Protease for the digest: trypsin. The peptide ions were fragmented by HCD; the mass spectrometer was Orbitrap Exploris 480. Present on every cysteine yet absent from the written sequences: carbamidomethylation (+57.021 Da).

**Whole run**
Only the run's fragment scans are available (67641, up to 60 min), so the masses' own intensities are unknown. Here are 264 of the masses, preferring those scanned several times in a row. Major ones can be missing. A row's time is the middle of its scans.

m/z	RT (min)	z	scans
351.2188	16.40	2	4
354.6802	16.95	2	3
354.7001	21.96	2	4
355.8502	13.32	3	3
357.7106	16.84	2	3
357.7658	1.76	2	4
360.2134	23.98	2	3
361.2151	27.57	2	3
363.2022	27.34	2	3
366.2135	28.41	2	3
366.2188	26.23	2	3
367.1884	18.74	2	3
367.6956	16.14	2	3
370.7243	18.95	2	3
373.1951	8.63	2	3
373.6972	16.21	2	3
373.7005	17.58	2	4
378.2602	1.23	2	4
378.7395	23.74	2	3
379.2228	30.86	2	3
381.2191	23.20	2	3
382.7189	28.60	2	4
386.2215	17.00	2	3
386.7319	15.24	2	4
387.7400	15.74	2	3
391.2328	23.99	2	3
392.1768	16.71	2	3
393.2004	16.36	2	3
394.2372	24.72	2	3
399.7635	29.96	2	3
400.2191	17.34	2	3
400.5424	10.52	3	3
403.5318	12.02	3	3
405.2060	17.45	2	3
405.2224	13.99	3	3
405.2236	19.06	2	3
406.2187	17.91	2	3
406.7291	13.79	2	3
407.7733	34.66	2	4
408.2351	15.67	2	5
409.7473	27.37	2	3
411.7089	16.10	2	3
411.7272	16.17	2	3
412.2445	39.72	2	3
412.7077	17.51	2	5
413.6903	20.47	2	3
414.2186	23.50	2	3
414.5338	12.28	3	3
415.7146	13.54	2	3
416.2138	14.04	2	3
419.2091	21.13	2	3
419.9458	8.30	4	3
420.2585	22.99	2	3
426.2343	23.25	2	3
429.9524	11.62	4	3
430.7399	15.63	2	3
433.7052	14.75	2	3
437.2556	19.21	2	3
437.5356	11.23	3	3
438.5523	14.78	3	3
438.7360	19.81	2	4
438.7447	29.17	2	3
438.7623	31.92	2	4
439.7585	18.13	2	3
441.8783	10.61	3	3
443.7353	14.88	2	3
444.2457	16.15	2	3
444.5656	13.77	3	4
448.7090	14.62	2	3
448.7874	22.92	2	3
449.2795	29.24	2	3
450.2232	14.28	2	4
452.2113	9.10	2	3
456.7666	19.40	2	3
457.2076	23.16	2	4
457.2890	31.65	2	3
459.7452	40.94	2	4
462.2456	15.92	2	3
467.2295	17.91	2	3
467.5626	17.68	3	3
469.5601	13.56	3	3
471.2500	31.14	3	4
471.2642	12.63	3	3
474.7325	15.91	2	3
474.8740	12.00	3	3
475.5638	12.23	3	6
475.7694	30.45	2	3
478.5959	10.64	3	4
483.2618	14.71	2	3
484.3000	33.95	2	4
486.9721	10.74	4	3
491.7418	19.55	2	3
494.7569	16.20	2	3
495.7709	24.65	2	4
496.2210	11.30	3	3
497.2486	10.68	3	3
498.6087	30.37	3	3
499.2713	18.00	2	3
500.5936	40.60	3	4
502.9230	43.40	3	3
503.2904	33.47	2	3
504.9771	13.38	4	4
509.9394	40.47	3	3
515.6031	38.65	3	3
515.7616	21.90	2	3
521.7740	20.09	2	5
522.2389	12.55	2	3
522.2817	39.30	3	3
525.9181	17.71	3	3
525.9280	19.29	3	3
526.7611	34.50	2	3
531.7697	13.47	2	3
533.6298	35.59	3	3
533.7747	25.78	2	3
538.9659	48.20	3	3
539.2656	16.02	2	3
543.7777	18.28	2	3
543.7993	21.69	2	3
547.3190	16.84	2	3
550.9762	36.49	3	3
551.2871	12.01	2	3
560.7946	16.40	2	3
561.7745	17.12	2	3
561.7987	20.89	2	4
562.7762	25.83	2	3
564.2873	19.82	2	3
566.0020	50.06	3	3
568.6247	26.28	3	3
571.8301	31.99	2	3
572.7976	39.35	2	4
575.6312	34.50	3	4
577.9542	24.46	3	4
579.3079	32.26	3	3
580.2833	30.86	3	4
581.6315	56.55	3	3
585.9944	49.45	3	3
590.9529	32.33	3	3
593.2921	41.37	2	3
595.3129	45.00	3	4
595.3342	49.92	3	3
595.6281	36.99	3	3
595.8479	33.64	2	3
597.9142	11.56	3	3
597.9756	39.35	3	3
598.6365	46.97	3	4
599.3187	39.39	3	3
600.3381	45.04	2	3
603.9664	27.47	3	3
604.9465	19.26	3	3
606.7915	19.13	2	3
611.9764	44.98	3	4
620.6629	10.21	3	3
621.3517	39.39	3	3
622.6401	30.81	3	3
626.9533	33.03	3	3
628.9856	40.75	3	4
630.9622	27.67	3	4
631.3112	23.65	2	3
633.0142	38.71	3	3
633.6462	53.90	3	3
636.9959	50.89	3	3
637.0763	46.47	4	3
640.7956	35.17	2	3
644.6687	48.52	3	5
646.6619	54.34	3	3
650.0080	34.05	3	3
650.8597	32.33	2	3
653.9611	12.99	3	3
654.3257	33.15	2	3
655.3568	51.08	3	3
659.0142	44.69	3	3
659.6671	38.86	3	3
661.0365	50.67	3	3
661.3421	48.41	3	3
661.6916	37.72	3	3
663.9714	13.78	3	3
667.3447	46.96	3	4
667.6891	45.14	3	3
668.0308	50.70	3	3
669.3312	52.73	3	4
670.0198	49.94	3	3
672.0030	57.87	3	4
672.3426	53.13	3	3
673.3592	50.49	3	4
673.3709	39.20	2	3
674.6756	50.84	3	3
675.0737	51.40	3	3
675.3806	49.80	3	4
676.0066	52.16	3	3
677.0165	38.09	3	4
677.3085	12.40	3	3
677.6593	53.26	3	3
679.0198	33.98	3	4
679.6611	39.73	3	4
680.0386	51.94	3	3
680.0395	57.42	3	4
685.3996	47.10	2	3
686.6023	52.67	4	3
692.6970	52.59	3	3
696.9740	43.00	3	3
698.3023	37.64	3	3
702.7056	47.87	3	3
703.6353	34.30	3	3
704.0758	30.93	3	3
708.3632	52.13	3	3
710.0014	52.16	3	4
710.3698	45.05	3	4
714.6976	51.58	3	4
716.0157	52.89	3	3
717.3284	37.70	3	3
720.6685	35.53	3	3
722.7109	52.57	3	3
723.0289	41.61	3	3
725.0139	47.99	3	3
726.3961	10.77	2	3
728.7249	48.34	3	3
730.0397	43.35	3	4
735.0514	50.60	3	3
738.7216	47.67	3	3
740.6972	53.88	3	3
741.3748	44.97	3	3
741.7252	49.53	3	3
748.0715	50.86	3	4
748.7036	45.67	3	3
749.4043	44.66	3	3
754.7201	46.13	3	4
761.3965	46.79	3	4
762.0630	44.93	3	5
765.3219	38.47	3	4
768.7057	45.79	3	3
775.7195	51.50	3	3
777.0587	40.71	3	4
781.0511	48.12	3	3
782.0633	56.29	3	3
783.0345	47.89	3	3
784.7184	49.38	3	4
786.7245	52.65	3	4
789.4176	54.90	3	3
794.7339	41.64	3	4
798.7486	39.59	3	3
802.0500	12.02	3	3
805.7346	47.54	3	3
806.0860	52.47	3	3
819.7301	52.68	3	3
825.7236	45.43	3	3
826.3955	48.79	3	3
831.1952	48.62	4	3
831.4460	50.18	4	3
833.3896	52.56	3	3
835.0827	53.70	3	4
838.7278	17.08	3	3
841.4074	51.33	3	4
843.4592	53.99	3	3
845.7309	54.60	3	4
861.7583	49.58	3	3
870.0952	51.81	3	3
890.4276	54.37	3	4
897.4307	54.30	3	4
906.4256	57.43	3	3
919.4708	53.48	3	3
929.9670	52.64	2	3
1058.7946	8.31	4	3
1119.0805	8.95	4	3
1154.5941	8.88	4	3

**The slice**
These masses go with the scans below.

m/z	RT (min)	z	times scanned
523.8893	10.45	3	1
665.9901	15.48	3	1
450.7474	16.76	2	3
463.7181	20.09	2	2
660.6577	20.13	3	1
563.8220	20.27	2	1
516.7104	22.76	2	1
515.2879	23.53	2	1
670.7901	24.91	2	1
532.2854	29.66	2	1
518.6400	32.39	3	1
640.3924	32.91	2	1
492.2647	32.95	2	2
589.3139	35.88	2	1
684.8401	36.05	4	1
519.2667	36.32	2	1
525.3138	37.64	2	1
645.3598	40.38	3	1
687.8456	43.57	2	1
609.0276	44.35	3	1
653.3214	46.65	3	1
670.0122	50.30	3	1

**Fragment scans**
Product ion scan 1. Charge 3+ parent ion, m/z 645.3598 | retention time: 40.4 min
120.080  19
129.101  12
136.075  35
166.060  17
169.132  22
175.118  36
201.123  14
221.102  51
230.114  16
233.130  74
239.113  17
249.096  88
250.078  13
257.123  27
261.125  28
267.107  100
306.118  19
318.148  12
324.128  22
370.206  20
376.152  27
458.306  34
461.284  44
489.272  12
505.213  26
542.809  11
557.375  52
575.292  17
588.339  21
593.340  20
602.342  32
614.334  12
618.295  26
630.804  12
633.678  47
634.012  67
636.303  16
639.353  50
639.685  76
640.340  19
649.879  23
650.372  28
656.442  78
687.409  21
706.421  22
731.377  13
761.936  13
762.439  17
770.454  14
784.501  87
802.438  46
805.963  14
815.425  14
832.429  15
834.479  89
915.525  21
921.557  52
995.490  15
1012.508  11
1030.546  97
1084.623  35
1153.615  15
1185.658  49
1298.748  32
Annotated peaks: y1 = 175.118; y4 = 458.306; y5 = 557.375; y6 = 656.442; y7 = 784.501; y8 = 921.557; y8++ = 461.284; y9 = 1084.623; y9++ = 542.809; y10 = 1185.658; y10++ = 593.340; y11 = 1298.748; y11++ = 649.879; y12++ = 706.421; y13++ = 770.454; y14++ = 805.963; y15++ = 834.479; y16+++ = 602.342; b2 = 267.107; b3 = 324.128; b6 = 636.303; y13-NH3++ = 761.936; b2-H2O = 249.096; b3-H2O = 306.118; b5-H2O = 505.213; b6-H2O = 618.295; b7-H2O = 731.377; b8-H2O = 832.429; b9-H2O = 995.490; b11-H2O++ = 630.804; b15-NH3++ = 815.425; a2 = 239.113; precursor-H2O+++ = 639.353; precursor-NH3+++ = 639.685; int GAQ = 257.123; int GAQI = 370.206; imm Y = 136.075; y13-NH3++ M+1 = 762.439
Matches:
1. EHGAQILTYHQVVGLLR (prob. 0.99)

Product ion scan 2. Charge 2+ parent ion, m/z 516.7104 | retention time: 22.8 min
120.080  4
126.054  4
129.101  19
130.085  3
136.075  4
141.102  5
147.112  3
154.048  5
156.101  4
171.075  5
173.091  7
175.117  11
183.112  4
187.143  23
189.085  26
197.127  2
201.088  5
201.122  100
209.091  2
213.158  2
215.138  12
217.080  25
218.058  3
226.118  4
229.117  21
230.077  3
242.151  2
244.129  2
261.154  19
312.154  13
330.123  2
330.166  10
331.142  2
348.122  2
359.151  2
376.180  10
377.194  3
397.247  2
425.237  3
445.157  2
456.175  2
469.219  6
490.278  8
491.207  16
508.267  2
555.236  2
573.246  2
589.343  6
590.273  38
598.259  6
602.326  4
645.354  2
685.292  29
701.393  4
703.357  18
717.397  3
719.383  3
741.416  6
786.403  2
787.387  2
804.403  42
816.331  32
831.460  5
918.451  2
Annotated peaks: y1 = 175.117; y3 = 469.219; y4 = 598.259; y5 = 685.292; b2 = 201.088; b3 = 348.122; a2 = 173.091; imm Y = 136.075
Matches:
1. AEM(+15.99)SEYMR (prob. 0.90)

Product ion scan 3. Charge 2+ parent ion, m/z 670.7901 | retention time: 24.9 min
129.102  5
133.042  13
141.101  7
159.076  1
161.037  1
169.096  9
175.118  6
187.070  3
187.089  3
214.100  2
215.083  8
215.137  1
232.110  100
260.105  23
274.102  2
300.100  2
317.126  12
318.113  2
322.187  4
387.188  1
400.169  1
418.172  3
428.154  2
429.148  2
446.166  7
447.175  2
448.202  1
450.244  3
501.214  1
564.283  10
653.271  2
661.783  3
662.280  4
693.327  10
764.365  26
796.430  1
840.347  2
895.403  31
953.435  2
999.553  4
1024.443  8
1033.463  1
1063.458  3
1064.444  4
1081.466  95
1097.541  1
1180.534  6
Annotated peaks: y1 = 175.118; y2 = 322.187; y3 = 450.244; y4 = 564.283; y5 = 693.327; y6 = 764.365; y7 = 895.403; y7++ = 448.202; y8 = 1024.443; y9 = 1081.466; y10 = 1180.534; b2 = 260.105; b3 = 317.126; b4 = 446.166; y9-H2O = 1063.458; y9-NH3 = 1064.444; b4-H2O = 428.154; a1 = 133.042; a2 = 232.110; a4 = 418.172; precursor-H2O++ = 661.783; int GE-CO = 159.076; int GE = 187.070; precursor-H2O++ M+1 = 662.280
Matches:
1. CVGEMAENQFR (prob. 0.99)

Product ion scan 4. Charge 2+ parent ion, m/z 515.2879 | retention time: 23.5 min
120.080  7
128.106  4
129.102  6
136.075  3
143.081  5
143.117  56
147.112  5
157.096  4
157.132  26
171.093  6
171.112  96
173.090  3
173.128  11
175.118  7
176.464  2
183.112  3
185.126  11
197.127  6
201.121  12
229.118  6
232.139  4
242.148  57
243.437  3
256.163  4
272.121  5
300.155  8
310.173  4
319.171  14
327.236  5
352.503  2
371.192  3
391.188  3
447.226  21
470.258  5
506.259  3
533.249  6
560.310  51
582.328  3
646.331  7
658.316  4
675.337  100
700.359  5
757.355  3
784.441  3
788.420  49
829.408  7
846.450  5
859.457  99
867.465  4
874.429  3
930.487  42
Annotated peaks: y1 = 175.118; y2 = 232.139; y3 = 319.171; y4 = 447.226; y5 = 560.310; y6 = 675.337; y7 = 788.420; y8 = 859.457; y9 = 930.487; b2 = 171.112; b3 = 242.148; b5 = 470.258; y6-NH3 = 658.316; a2 = 143.117; int AA = 143.081; int AL-CO = 157.132; int AL = 185.126; int LD-CO = 201.121; int LD = 229.118; int AAL = 256.163; int ALD = 300.155; int AALD = 371.192
Matches:
1. VAALDLQSGR (prob. 0.99)

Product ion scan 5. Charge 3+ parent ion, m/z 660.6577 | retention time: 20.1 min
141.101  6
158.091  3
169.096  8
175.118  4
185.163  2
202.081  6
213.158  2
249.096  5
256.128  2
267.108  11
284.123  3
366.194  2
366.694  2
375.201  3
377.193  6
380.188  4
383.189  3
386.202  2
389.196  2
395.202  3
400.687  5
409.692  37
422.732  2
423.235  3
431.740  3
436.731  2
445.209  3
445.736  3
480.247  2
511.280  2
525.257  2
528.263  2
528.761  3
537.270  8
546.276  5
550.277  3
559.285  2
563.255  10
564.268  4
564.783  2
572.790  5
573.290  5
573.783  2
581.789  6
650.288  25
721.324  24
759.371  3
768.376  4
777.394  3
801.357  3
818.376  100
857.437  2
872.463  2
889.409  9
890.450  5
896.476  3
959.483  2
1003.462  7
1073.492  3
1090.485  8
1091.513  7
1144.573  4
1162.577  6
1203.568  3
Annotated peaks: y1 = 175.118; y3 = 377.193; y6 = 650.288; y7 = 721.324; y8 = 818.376; y8++ = 409.692; y9 = 889.409; y9++ = 445.209; y10 = 1003.462; y11 = 1090.485; y12 = 1203.568; y17++ = 857.437; b2 = 267.108; b3 = 395.202; b7 = 777.394; b7++ = 389.196; b8++ = 445.736; b10++ = 546.276; b11 = 1162.577; b11++ = 581.789; y1-NH3 = 158.091; y8-NH3 = 801.357; y8-H2O++ = 400.687; b2-H2O = 249.096; b7-H2O = 759.371; b7-H2O++ = 380.188; b8-H2O = 872.463; b8-H2O++ = 436.731; b9-H2O = 959.483; b9-H2O++ = 480.247; b10-H2O++ = 537.270; b11-H2O = 1144.573; b11-H2O++ = 572.790; int AP-CO = 141.101; int AP = 169.096; int VL-CO = 185.163; int SN = 202.081; int VL = 213.158; int PGE = 284.123; int PGEV = 383.189; int LSNA = 386.202; b11-H2O++ M+1 = 573.290
Matches:
1. EHKPGEVLSNAPAGSEMAR (prob. 0.99)

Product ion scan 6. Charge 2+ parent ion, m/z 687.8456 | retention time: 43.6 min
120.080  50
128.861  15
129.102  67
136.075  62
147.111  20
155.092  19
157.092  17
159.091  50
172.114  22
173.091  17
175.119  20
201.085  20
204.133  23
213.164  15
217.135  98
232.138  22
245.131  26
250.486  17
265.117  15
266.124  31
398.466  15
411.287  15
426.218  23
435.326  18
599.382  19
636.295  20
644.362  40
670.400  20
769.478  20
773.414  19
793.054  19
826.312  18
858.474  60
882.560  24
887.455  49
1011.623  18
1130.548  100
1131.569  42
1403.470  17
Annotated peaks: y1 = 175.119; y2 = 232.138; y6 = 644.362; y7 = 773.414; y8 = 887.455; y10 = 1130.548; b2 = 245.131; a2 = 217.135; imm W = 159.091
Matches:
1. MIGWNEADLIGR (prob. 0.95)

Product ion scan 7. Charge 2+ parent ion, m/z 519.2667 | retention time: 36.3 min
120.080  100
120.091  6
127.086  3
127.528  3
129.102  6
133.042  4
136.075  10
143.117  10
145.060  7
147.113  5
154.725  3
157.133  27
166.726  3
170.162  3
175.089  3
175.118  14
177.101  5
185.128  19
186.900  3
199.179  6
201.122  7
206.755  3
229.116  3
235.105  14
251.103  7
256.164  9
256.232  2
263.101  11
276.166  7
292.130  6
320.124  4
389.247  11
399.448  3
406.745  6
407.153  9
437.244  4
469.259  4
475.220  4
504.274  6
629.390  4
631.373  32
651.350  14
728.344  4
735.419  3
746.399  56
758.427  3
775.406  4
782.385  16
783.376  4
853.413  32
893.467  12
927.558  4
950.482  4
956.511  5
Annotated peaks: y1 = 175.118; y2 = 276.166; y3 = 389.247; y5 = 631.373; y6 = 746.399; y7 = 893.467; y8 = 950.482; b2 = 145.060; b3 = 292.130; b4 = 407.153; int DL-CO = 201.122; int DL = 229.116; int FD-CO = 235.105; int FD = 263.101; int GFD = 320.124; imm F = 120.080
Matches:
1. SGFDLELTR (prob. 0.99)

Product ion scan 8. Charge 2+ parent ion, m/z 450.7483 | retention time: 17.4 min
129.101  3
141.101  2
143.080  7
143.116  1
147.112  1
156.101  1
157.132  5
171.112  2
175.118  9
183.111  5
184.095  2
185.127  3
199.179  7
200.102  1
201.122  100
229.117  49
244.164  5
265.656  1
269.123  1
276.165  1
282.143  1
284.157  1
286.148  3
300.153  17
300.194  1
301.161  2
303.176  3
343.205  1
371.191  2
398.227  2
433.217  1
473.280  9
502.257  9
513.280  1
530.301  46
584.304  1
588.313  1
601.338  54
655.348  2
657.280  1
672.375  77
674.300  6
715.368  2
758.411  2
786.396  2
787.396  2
Annotated peaks: y1 = 175.118; y2 = 303.176; y4 = 473.280; y5 = 530.301; y5++ = 265.656; y6 = 601.338; y7 = 672.375; b2 = 229.117; b3 = 300.153; b4 = 371.191; y2-NH3 = 286.148; y5-NH3 = 513.280; y7-NH3 = 655.348; b3-H2O = 282.143; a2 = 201.122; int AA = 143.080; int GI-CO = 143.116; int LA-CO = 157.132; int GI = 171.112; int LA = 185.127; int AAG = 200.102
Matches:
1. DLAAGGIQR (prob. 0.99)

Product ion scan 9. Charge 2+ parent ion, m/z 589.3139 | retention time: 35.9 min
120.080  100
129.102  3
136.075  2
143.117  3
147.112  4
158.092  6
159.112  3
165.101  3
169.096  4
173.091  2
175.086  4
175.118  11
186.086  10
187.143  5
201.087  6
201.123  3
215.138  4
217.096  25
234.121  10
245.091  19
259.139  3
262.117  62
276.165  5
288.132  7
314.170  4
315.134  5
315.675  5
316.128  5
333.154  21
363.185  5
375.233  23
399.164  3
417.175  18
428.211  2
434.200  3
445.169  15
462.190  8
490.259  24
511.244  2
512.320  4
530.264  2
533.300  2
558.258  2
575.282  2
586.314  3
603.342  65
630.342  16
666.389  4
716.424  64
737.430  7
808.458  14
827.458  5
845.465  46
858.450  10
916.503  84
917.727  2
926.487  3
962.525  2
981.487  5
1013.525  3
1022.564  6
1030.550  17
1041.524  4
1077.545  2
Annotated peaks: y1 = 175.118; y2 = 276.165; y3 = 375.233; y4 = 490.259; y5 = 603.342; y6 = 716.424; y7 = 845.465; y8 = 916.503; y9 = 1030.550; b2 = 262.117; b3 = 333.154; b5 = 575.282; y1-NH3 = 158.092; y2-NH3 = 259.139; y5-NH3 = 586.314; y7-H2O = 827.458; y9-NH3 = 1013.525; b2-NH3 = 245.091; b3-NH3 = 316.128; b4-NH3 = 445.169; a2 = 234.121; int AE-CO = 173.091; int NA = 186.086; int AE = 201.087; int VT = 201.123; int AEI = 314.170; int NAEI = 428.211; imm F = 120.080
Matches:
1. FNAEIIDVTR (prob. 0.99)

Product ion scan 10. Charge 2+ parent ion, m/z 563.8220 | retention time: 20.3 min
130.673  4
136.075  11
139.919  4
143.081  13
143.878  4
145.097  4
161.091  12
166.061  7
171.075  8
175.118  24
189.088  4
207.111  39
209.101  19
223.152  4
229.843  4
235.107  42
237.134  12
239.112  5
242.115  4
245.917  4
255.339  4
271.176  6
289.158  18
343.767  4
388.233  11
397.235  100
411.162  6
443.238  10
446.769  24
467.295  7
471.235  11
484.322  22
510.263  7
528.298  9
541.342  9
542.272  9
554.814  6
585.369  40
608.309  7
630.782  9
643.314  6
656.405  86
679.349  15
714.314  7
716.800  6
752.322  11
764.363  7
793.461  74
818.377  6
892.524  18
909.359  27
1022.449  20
Annotated peaks: y1 = 175.118; y4 = 484.322; y5 = 585.369; y6 = 656.405; y7 = 793.461; y7++ = 397.235; y8 = 892.524; y8++ = 446.769; y9++ = 528.298; b2 = 235.107; b4 = 471.235; b5 = 542.272; b6 = 643.314; y2-NH3 = 271.176; y4-NH3 = 467.295; y7-H2O++ = 388.233; a2 = 207.111; a4 = 443.238; precursor-H2O++ = 554.814; int HA = 209.101; int VH = 237.134; imm Y = 136.075
Matches:
1. AYVHATPVIR (prob. 0.99)

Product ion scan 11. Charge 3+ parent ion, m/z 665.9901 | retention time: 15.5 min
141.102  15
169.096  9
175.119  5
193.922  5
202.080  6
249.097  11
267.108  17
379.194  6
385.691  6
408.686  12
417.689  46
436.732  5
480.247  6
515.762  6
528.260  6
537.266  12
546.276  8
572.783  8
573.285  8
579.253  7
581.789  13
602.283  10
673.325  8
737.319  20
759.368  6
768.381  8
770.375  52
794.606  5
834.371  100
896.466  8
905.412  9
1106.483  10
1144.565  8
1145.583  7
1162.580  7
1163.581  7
Compared with scan 5, this peptide measures about 16.00 Da heavier. Recurring here: scan 5's b2, b10++, b11, b11++ and y1. Shifted by that mass, divided by the ion's charge: that scan's y7 to 737.319, y8 to 834.371, y8++ to 417.689, y9 to 905.412, y11 to 1106.483.
Annotated peaks: y1 = 175.119; y7 = 737.319; y8 = 834.371; y8++ = 417.689; y9 = 905.412; y11 = 1106.483; b2 = 267.108; b10++ = 546.276; b11 = 1162.580; b11++ = 581.789; y6-CH4SO = 602.283; y7-CH4SO = 673.325; y8-CH4SO = 770.375; y8-CH4SO++ = 385.691; y8-H2O++ = 408.686; b2-H2O = 249.097; b7-H2O = 759.368; b8-H2O++ = 436.732; b9-H2O++ = 480.247; b10-H2O++ = 537.266; b11-H2O = 1144.565; b11-H2O++ = 572.783; b11-NH3++ = 573.285; int AP-CO = 141.102; int AP = 169.096; int SN = 202.080; b11 M+1 = 1163.581
Matches:
1. EHKPGEVLSNAPAGSEM(+15.99)AR (prob. 0.90)

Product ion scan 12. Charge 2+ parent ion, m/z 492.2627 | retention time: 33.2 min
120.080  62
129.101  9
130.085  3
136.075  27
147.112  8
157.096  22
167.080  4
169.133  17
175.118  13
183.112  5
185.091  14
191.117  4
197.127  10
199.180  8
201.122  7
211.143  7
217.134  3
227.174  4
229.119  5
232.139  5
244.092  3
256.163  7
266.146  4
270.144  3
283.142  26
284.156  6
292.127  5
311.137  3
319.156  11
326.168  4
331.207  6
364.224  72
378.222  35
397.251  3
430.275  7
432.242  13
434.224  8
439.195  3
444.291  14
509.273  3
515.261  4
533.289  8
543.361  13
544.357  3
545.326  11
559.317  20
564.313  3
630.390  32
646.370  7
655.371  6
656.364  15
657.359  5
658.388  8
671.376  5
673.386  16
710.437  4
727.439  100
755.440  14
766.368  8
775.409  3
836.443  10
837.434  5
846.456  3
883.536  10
Annotated peaks: y1 = 147.112; y3 = 319.156; y4 = 432.242; y5 = 545.326; y6 = 673.386; y7 = 836.443; b2 = 311.137; b3 = 439.195; y1-H2O = 129.101; y1-NH3 = 130.085; y6-H2O = 655.371; y6-NH3 = 656.364; a2 = 283.142; imm F = 120.080; imm Y = 136.075
Matches:
1. FYQLLGDK (prob. 0.99)

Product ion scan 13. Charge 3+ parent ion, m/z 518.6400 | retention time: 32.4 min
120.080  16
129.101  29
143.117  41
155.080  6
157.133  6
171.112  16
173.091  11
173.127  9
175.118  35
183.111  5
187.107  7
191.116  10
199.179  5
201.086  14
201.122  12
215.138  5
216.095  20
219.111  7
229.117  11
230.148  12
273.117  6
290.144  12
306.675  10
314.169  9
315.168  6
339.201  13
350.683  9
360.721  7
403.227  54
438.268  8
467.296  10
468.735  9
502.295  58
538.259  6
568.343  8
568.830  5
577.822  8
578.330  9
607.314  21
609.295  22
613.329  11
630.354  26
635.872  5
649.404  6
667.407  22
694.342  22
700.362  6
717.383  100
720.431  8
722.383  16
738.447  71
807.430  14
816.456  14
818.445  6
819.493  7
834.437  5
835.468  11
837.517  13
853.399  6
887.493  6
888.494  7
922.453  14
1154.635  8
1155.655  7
Annotated peaks: y1 = 175.118; y2 = 290.144; y3 = 403.227; y4 = 502.295; y5 = 630.354; y6 = 717.383; y7 = 816.456; y8 = 887.493; y11 = 1154.635; y11++ = 577.822; b2 = 171.112; b7 = 667.407; b8 = 738.447; b9 = 837.517; y2-NH3 = 273.117; y5-NH3 = 613.329; y5-H2O++ = 306.675; y6-NH3 = 700.362; y6-NH3++ = 350.683; b7-H2O = 649.404; b8-H2O = 720.431; b8-H2O++ = 360.721; b9-H2O = 819.493; a2 = 143.117; int PG = 155.080; int VS = 187.107; int ID-CO = 201.122; int LT = 215.138; int SQ = 216.095; int ID = 229.117; int TK = 230.148; int PGLA = 339.201; int PGLAV = 438.268
Matches:
1. GLTKPGLAVSQVIDR (prob. 0.99)

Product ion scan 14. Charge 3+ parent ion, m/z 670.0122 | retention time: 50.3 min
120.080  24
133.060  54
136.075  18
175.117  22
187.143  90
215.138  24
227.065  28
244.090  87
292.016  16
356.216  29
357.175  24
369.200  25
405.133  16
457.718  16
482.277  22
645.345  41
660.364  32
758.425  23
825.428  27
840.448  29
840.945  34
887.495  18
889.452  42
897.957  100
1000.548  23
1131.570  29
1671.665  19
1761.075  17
Annotated peaks: y1 = 175.117; y3 = 369.200; y4 = 482.277; y5 = 645.345; y6 = 758.425; y8 = 1000.548; y9 = 1131.570; y13++ = 825.428; b2 = 244.090; b3 = 357.175; b2-NH3 = 227.065; int ILE = 356.216; imm Y = 136.075
Matches:
1. DQILELYMNQIYLGHR selected as M+2 (prob. 0.99)

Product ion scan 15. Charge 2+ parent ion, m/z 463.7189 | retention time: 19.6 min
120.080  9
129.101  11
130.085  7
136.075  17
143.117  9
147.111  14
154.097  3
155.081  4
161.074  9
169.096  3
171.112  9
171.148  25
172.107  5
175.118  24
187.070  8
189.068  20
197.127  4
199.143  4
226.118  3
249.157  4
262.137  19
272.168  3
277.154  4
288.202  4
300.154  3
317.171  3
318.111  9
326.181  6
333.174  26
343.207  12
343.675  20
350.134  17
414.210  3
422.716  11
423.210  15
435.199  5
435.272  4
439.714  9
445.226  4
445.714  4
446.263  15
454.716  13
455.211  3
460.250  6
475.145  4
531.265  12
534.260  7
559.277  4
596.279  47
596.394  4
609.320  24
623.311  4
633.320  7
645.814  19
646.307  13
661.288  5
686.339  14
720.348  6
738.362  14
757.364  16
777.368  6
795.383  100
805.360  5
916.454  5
Annotated peaks: y1 = 147.111; y2 = 262.137; y3 = 333.174; y5 = 609.320; y6 = 738.362; y7 = 795.383; b2 = 189.068; b3 = 318.111; y1-H2O = 129.101; y1-NH3 = 130.085; y6-H2O = 720.348; y7-H2O = 777.368; a2 = 161.074; int GE = 187.070; int YL-CO = 249.157; int YL = 277.154; int LAD = 300.154; int GEY = 350.134; imm Y = 136.075
Matches:
1. MGEYLADK (prob. 0.99)

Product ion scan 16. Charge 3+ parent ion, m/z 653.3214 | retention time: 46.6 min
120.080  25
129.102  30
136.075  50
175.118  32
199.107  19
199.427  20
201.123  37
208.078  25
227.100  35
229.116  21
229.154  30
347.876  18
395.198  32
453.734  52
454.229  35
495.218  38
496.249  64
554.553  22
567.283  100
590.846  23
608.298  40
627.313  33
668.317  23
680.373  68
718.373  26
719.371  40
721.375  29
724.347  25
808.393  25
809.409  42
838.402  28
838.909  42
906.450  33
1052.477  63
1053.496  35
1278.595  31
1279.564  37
Annotated peaks: y1 = 175.118; y3 = 395.198; y4 = 496.249; y5 = 567.283; y6 = 680.373; y7 = 809.409; y8 = 906.450; y8++ = 453.734; b2 = 229.116; b4 = 495.218; b5 = 608.298; b6 = 721.375; b9 = 1052.477; b11 = 1278.595; a2 = 201.123; int PE-CO = 199.107; int PE = 227.100; imm Y = 136.075
Matches:
1. DLEHLLESDPELATGYR (prob. 0.99)

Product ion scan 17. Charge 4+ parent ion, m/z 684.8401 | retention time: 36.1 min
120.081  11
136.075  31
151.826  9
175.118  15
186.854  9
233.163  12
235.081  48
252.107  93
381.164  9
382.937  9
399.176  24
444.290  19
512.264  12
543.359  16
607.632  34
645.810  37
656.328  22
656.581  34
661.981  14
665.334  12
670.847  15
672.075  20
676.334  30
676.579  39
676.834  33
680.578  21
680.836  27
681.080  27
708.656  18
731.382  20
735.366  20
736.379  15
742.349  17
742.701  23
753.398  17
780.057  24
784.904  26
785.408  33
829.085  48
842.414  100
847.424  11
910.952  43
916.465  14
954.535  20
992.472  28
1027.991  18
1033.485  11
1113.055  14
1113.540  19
Annotated peaks: y1 = 175.118; y4 = 444.290; y5 = 543.359; y9 = 954.535; y12++ = 670.847; y13++ = 735.366; y14++ = 784.904; y15++ = 842.414; y16++ = 910.952; y16+++ = 607.632; y17++ = 992.472; y17+++ = 661.981; y18++ = 1027.991; y20++ = 1113.055; y21+++ = 780.057; y22+++ = 829.085; y23++++ = 656.328; b2 = 252.107; b3 = 399.176; b4 = 512.264; b7 = 753.398; b8 = 916.465; b2-NH3 = 235.081; b3-H2O = 381.164; b6-NH3 = 665.334; b7-NH3 = 736.379; precursor-NH3++++ = 680.578; imm F = 120.081; imm Y = 136.075; y23++++ M+1 = 656.581; precursor-NH3++++ M+1 = 680.836; precursor-NH3++++ M+2 = 681.080; y14++ M+1 = 785.408
Matches:
1. NHFLGIAYHDVEDRDPDQAVVAVR (prob. 0.99)

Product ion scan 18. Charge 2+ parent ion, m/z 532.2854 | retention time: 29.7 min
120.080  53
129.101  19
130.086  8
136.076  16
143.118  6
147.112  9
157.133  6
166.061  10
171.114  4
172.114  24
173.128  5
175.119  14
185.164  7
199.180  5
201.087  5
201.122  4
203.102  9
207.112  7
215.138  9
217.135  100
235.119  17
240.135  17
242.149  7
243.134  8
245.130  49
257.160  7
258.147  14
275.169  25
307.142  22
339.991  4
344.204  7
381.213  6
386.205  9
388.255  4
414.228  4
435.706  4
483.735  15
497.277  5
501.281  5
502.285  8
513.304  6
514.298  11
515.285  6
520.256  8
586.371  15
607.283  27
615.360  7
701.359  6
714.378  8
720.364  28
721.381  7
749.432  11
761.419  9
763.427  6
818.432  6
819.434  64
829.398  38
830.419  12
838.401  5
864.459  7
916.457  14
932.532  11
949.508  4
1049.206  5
Annotated peaks: y1 = 147.112; y2 = 307.142; y4 = 520.256; y5 = 607.283; y6 = 720.364; y7 = 819.434; y8 = 932.532; b2 = 245.130; b3 = 344.204; y1-H2O = 129.101; y1-NH3 = 130.086; a2 = 217.135
Matches:
1. MIVLSNVCK (prob. 0.99)

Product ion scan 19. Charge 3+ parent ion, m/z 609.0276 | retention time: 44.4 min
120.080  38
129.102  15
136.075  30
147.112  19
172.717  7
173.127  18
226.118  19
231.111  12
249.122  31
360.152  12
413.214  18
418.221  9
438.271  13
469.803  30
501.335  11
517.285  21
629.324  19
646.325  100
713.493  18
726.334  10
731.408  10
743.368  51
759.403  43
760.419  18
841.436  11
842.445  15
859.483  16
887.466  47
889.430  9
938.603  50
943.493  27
Annotated peaks: y1 = 147.112; y4 = 501.335; y6 = 713.493; y8 = 938.603; y8++ = 469.803; b3 = 418.221; b4 = 517.285; b5 = 646.325; b6 = 759.403; b7 = 887.466; y1-H2O = 129.102; int QP = 226.118; int PQLV = 438.271; imm F = 120.080
Matches:
1. RFNVEIQPQLVLLQK (prob. 0.99)

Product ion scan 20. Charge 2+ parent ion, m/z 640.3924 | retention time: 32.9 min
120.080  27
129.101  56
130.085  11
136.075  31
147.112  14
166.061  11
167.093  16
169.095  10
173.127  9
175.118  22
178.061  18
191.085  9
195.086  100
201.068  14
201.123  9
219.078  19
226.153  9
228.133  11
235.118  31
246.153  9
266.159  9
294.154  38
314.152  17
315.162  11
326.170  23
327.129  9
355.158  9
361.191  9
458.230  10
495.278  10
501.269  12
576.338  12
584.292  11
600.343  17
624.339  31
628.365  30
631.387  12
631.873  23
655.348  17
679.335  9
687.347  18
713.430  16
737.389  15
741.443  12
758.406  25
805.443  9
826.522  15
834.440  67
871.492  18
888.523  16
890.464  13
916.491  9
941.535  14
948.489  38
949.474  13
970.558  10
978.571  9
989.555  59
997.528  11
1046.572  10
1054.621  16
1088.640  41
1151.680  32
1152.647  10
Annotated peaks: y1 = 175.118; y5 = 501.269; y6 = 600.343; y7 = 713.430; y8 = 826.522; y9 = 941.535; y10 = 1054.621; y11 = 1151.680; y11++ = 576.338; b2 = 226.153; b11-NH3 = 1088.640; precursor-H2O++ = 631.387; precursor-NH3++ = 631.873
Matches:
1. KPLDILVATPGR (prob. 0.99)

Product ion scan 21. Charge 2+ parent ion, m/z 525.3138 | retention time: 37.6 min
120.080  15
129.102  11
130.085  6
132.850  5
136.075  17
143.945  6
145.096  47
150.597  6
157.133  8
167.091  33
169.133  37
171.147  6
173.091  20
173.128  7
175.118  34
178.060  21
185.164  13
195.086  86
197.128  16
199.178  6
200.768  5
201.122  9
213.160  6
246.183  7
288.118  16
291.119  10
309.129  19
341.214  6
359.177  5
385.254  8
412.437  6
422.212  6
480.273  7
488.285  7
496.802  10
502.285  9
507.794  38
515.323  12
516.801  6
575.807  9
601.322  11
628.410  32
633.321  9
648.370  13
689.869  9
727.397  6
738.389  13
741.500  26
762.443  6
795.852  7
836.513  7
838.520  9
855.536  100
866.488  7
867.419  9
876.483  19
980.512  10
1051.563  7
Annotated peaks: y1 = 175.118; y4 = 515.323; y5 = 628.410; y6 = 741.500; y7 = 855.536; y8++ = 496.802; b2 = 195.086; b3 = 309.129; b4 = 422.212; y8-NH3++ = 488.285; b3-H2O = 291.119; a2 = 167.091; precursor-NH3++ = 516.801; int NLL = 341.214
Matches:
1. GHNLLNLLR (prob. 0.99)

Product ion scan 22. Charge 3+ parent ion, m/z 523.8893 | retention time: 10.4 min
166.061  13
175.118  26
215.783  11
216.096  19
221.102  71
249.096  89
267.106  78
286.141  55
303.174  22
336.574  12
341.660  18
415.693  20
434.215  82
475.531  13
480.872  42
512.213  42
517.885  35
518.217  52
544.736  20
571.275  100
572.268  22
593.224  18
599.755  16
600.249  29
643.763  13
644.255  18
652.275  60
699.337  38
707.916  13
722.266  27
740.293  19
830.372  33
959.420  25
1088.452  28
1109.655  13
Annotated peaks: y1 = 175.118; y2 = 303.174; y3 = 434.215; y4 = 571.275; y4++ = 286.141; y5 = 699.337; y6 = 830.372; y6++ = 415.693; y7 = 959.420; y8 = 1088.452; y8++ = 544.736; y10++ = 652.275; y11+++ = 480.872; b2 = 267.106; b6 = 740.293; y5-NH3++ = 341.660; y9-H2O++ = 599.755; y9-NH3++ = 600.249; y10-NH3++ = 643.763; b2-H2O = 249.096; b5-H2O = 593.224; b6-H2O = 722.266; precursor-H2O+++ = 517.885; precursor-NH3+++ = 518.217; int SQ = 216.096
Matches:
1. EHSQEEMQHMQR (prob. 0.99)

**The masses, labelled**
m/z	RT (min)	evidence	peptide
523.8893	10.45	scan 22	EHSQEEMQHMQR
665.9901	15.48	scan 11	EHKPGEVLSNAPAGSEM(+15.99)AR
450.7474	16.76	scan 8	DLAAGGIQR
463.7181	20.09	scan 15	MGEYLADK
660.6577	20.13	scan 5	EHKPGEVLSNAPAGSEMAR
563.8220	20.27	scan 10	AYVHATPVIR
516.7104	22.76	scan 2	AEM(+15.99)SEYMR
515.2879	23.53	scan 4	VAALDLQSGR
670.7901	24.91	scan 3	CVGEMAENQFR
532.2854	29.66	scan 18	MIVLSNVCK
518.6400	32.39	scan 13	GLTKPGLAVSQVIDR
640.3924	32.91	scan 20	KPLDILVATPGR
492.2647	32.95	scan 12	FYQLLGDK
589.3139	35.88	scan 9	FNAEIIDVTR
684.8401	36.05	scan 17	NHFLGIAYHDVEDRDPDQAVVAVR
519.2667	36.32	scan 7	SGFDLELTR
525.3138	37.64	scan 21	GHNLLNLLR
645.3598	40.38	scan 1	EHGAQILTYHQVVGLLR
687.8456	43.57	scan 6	MIGWNEADLIGR
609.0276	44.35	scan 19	RFNVEIQPQLVLLQK
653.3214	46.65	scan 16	DLEHLLESDPELATGYR
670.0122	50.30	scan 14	DQILELYMNQIYLGHR selected as M+2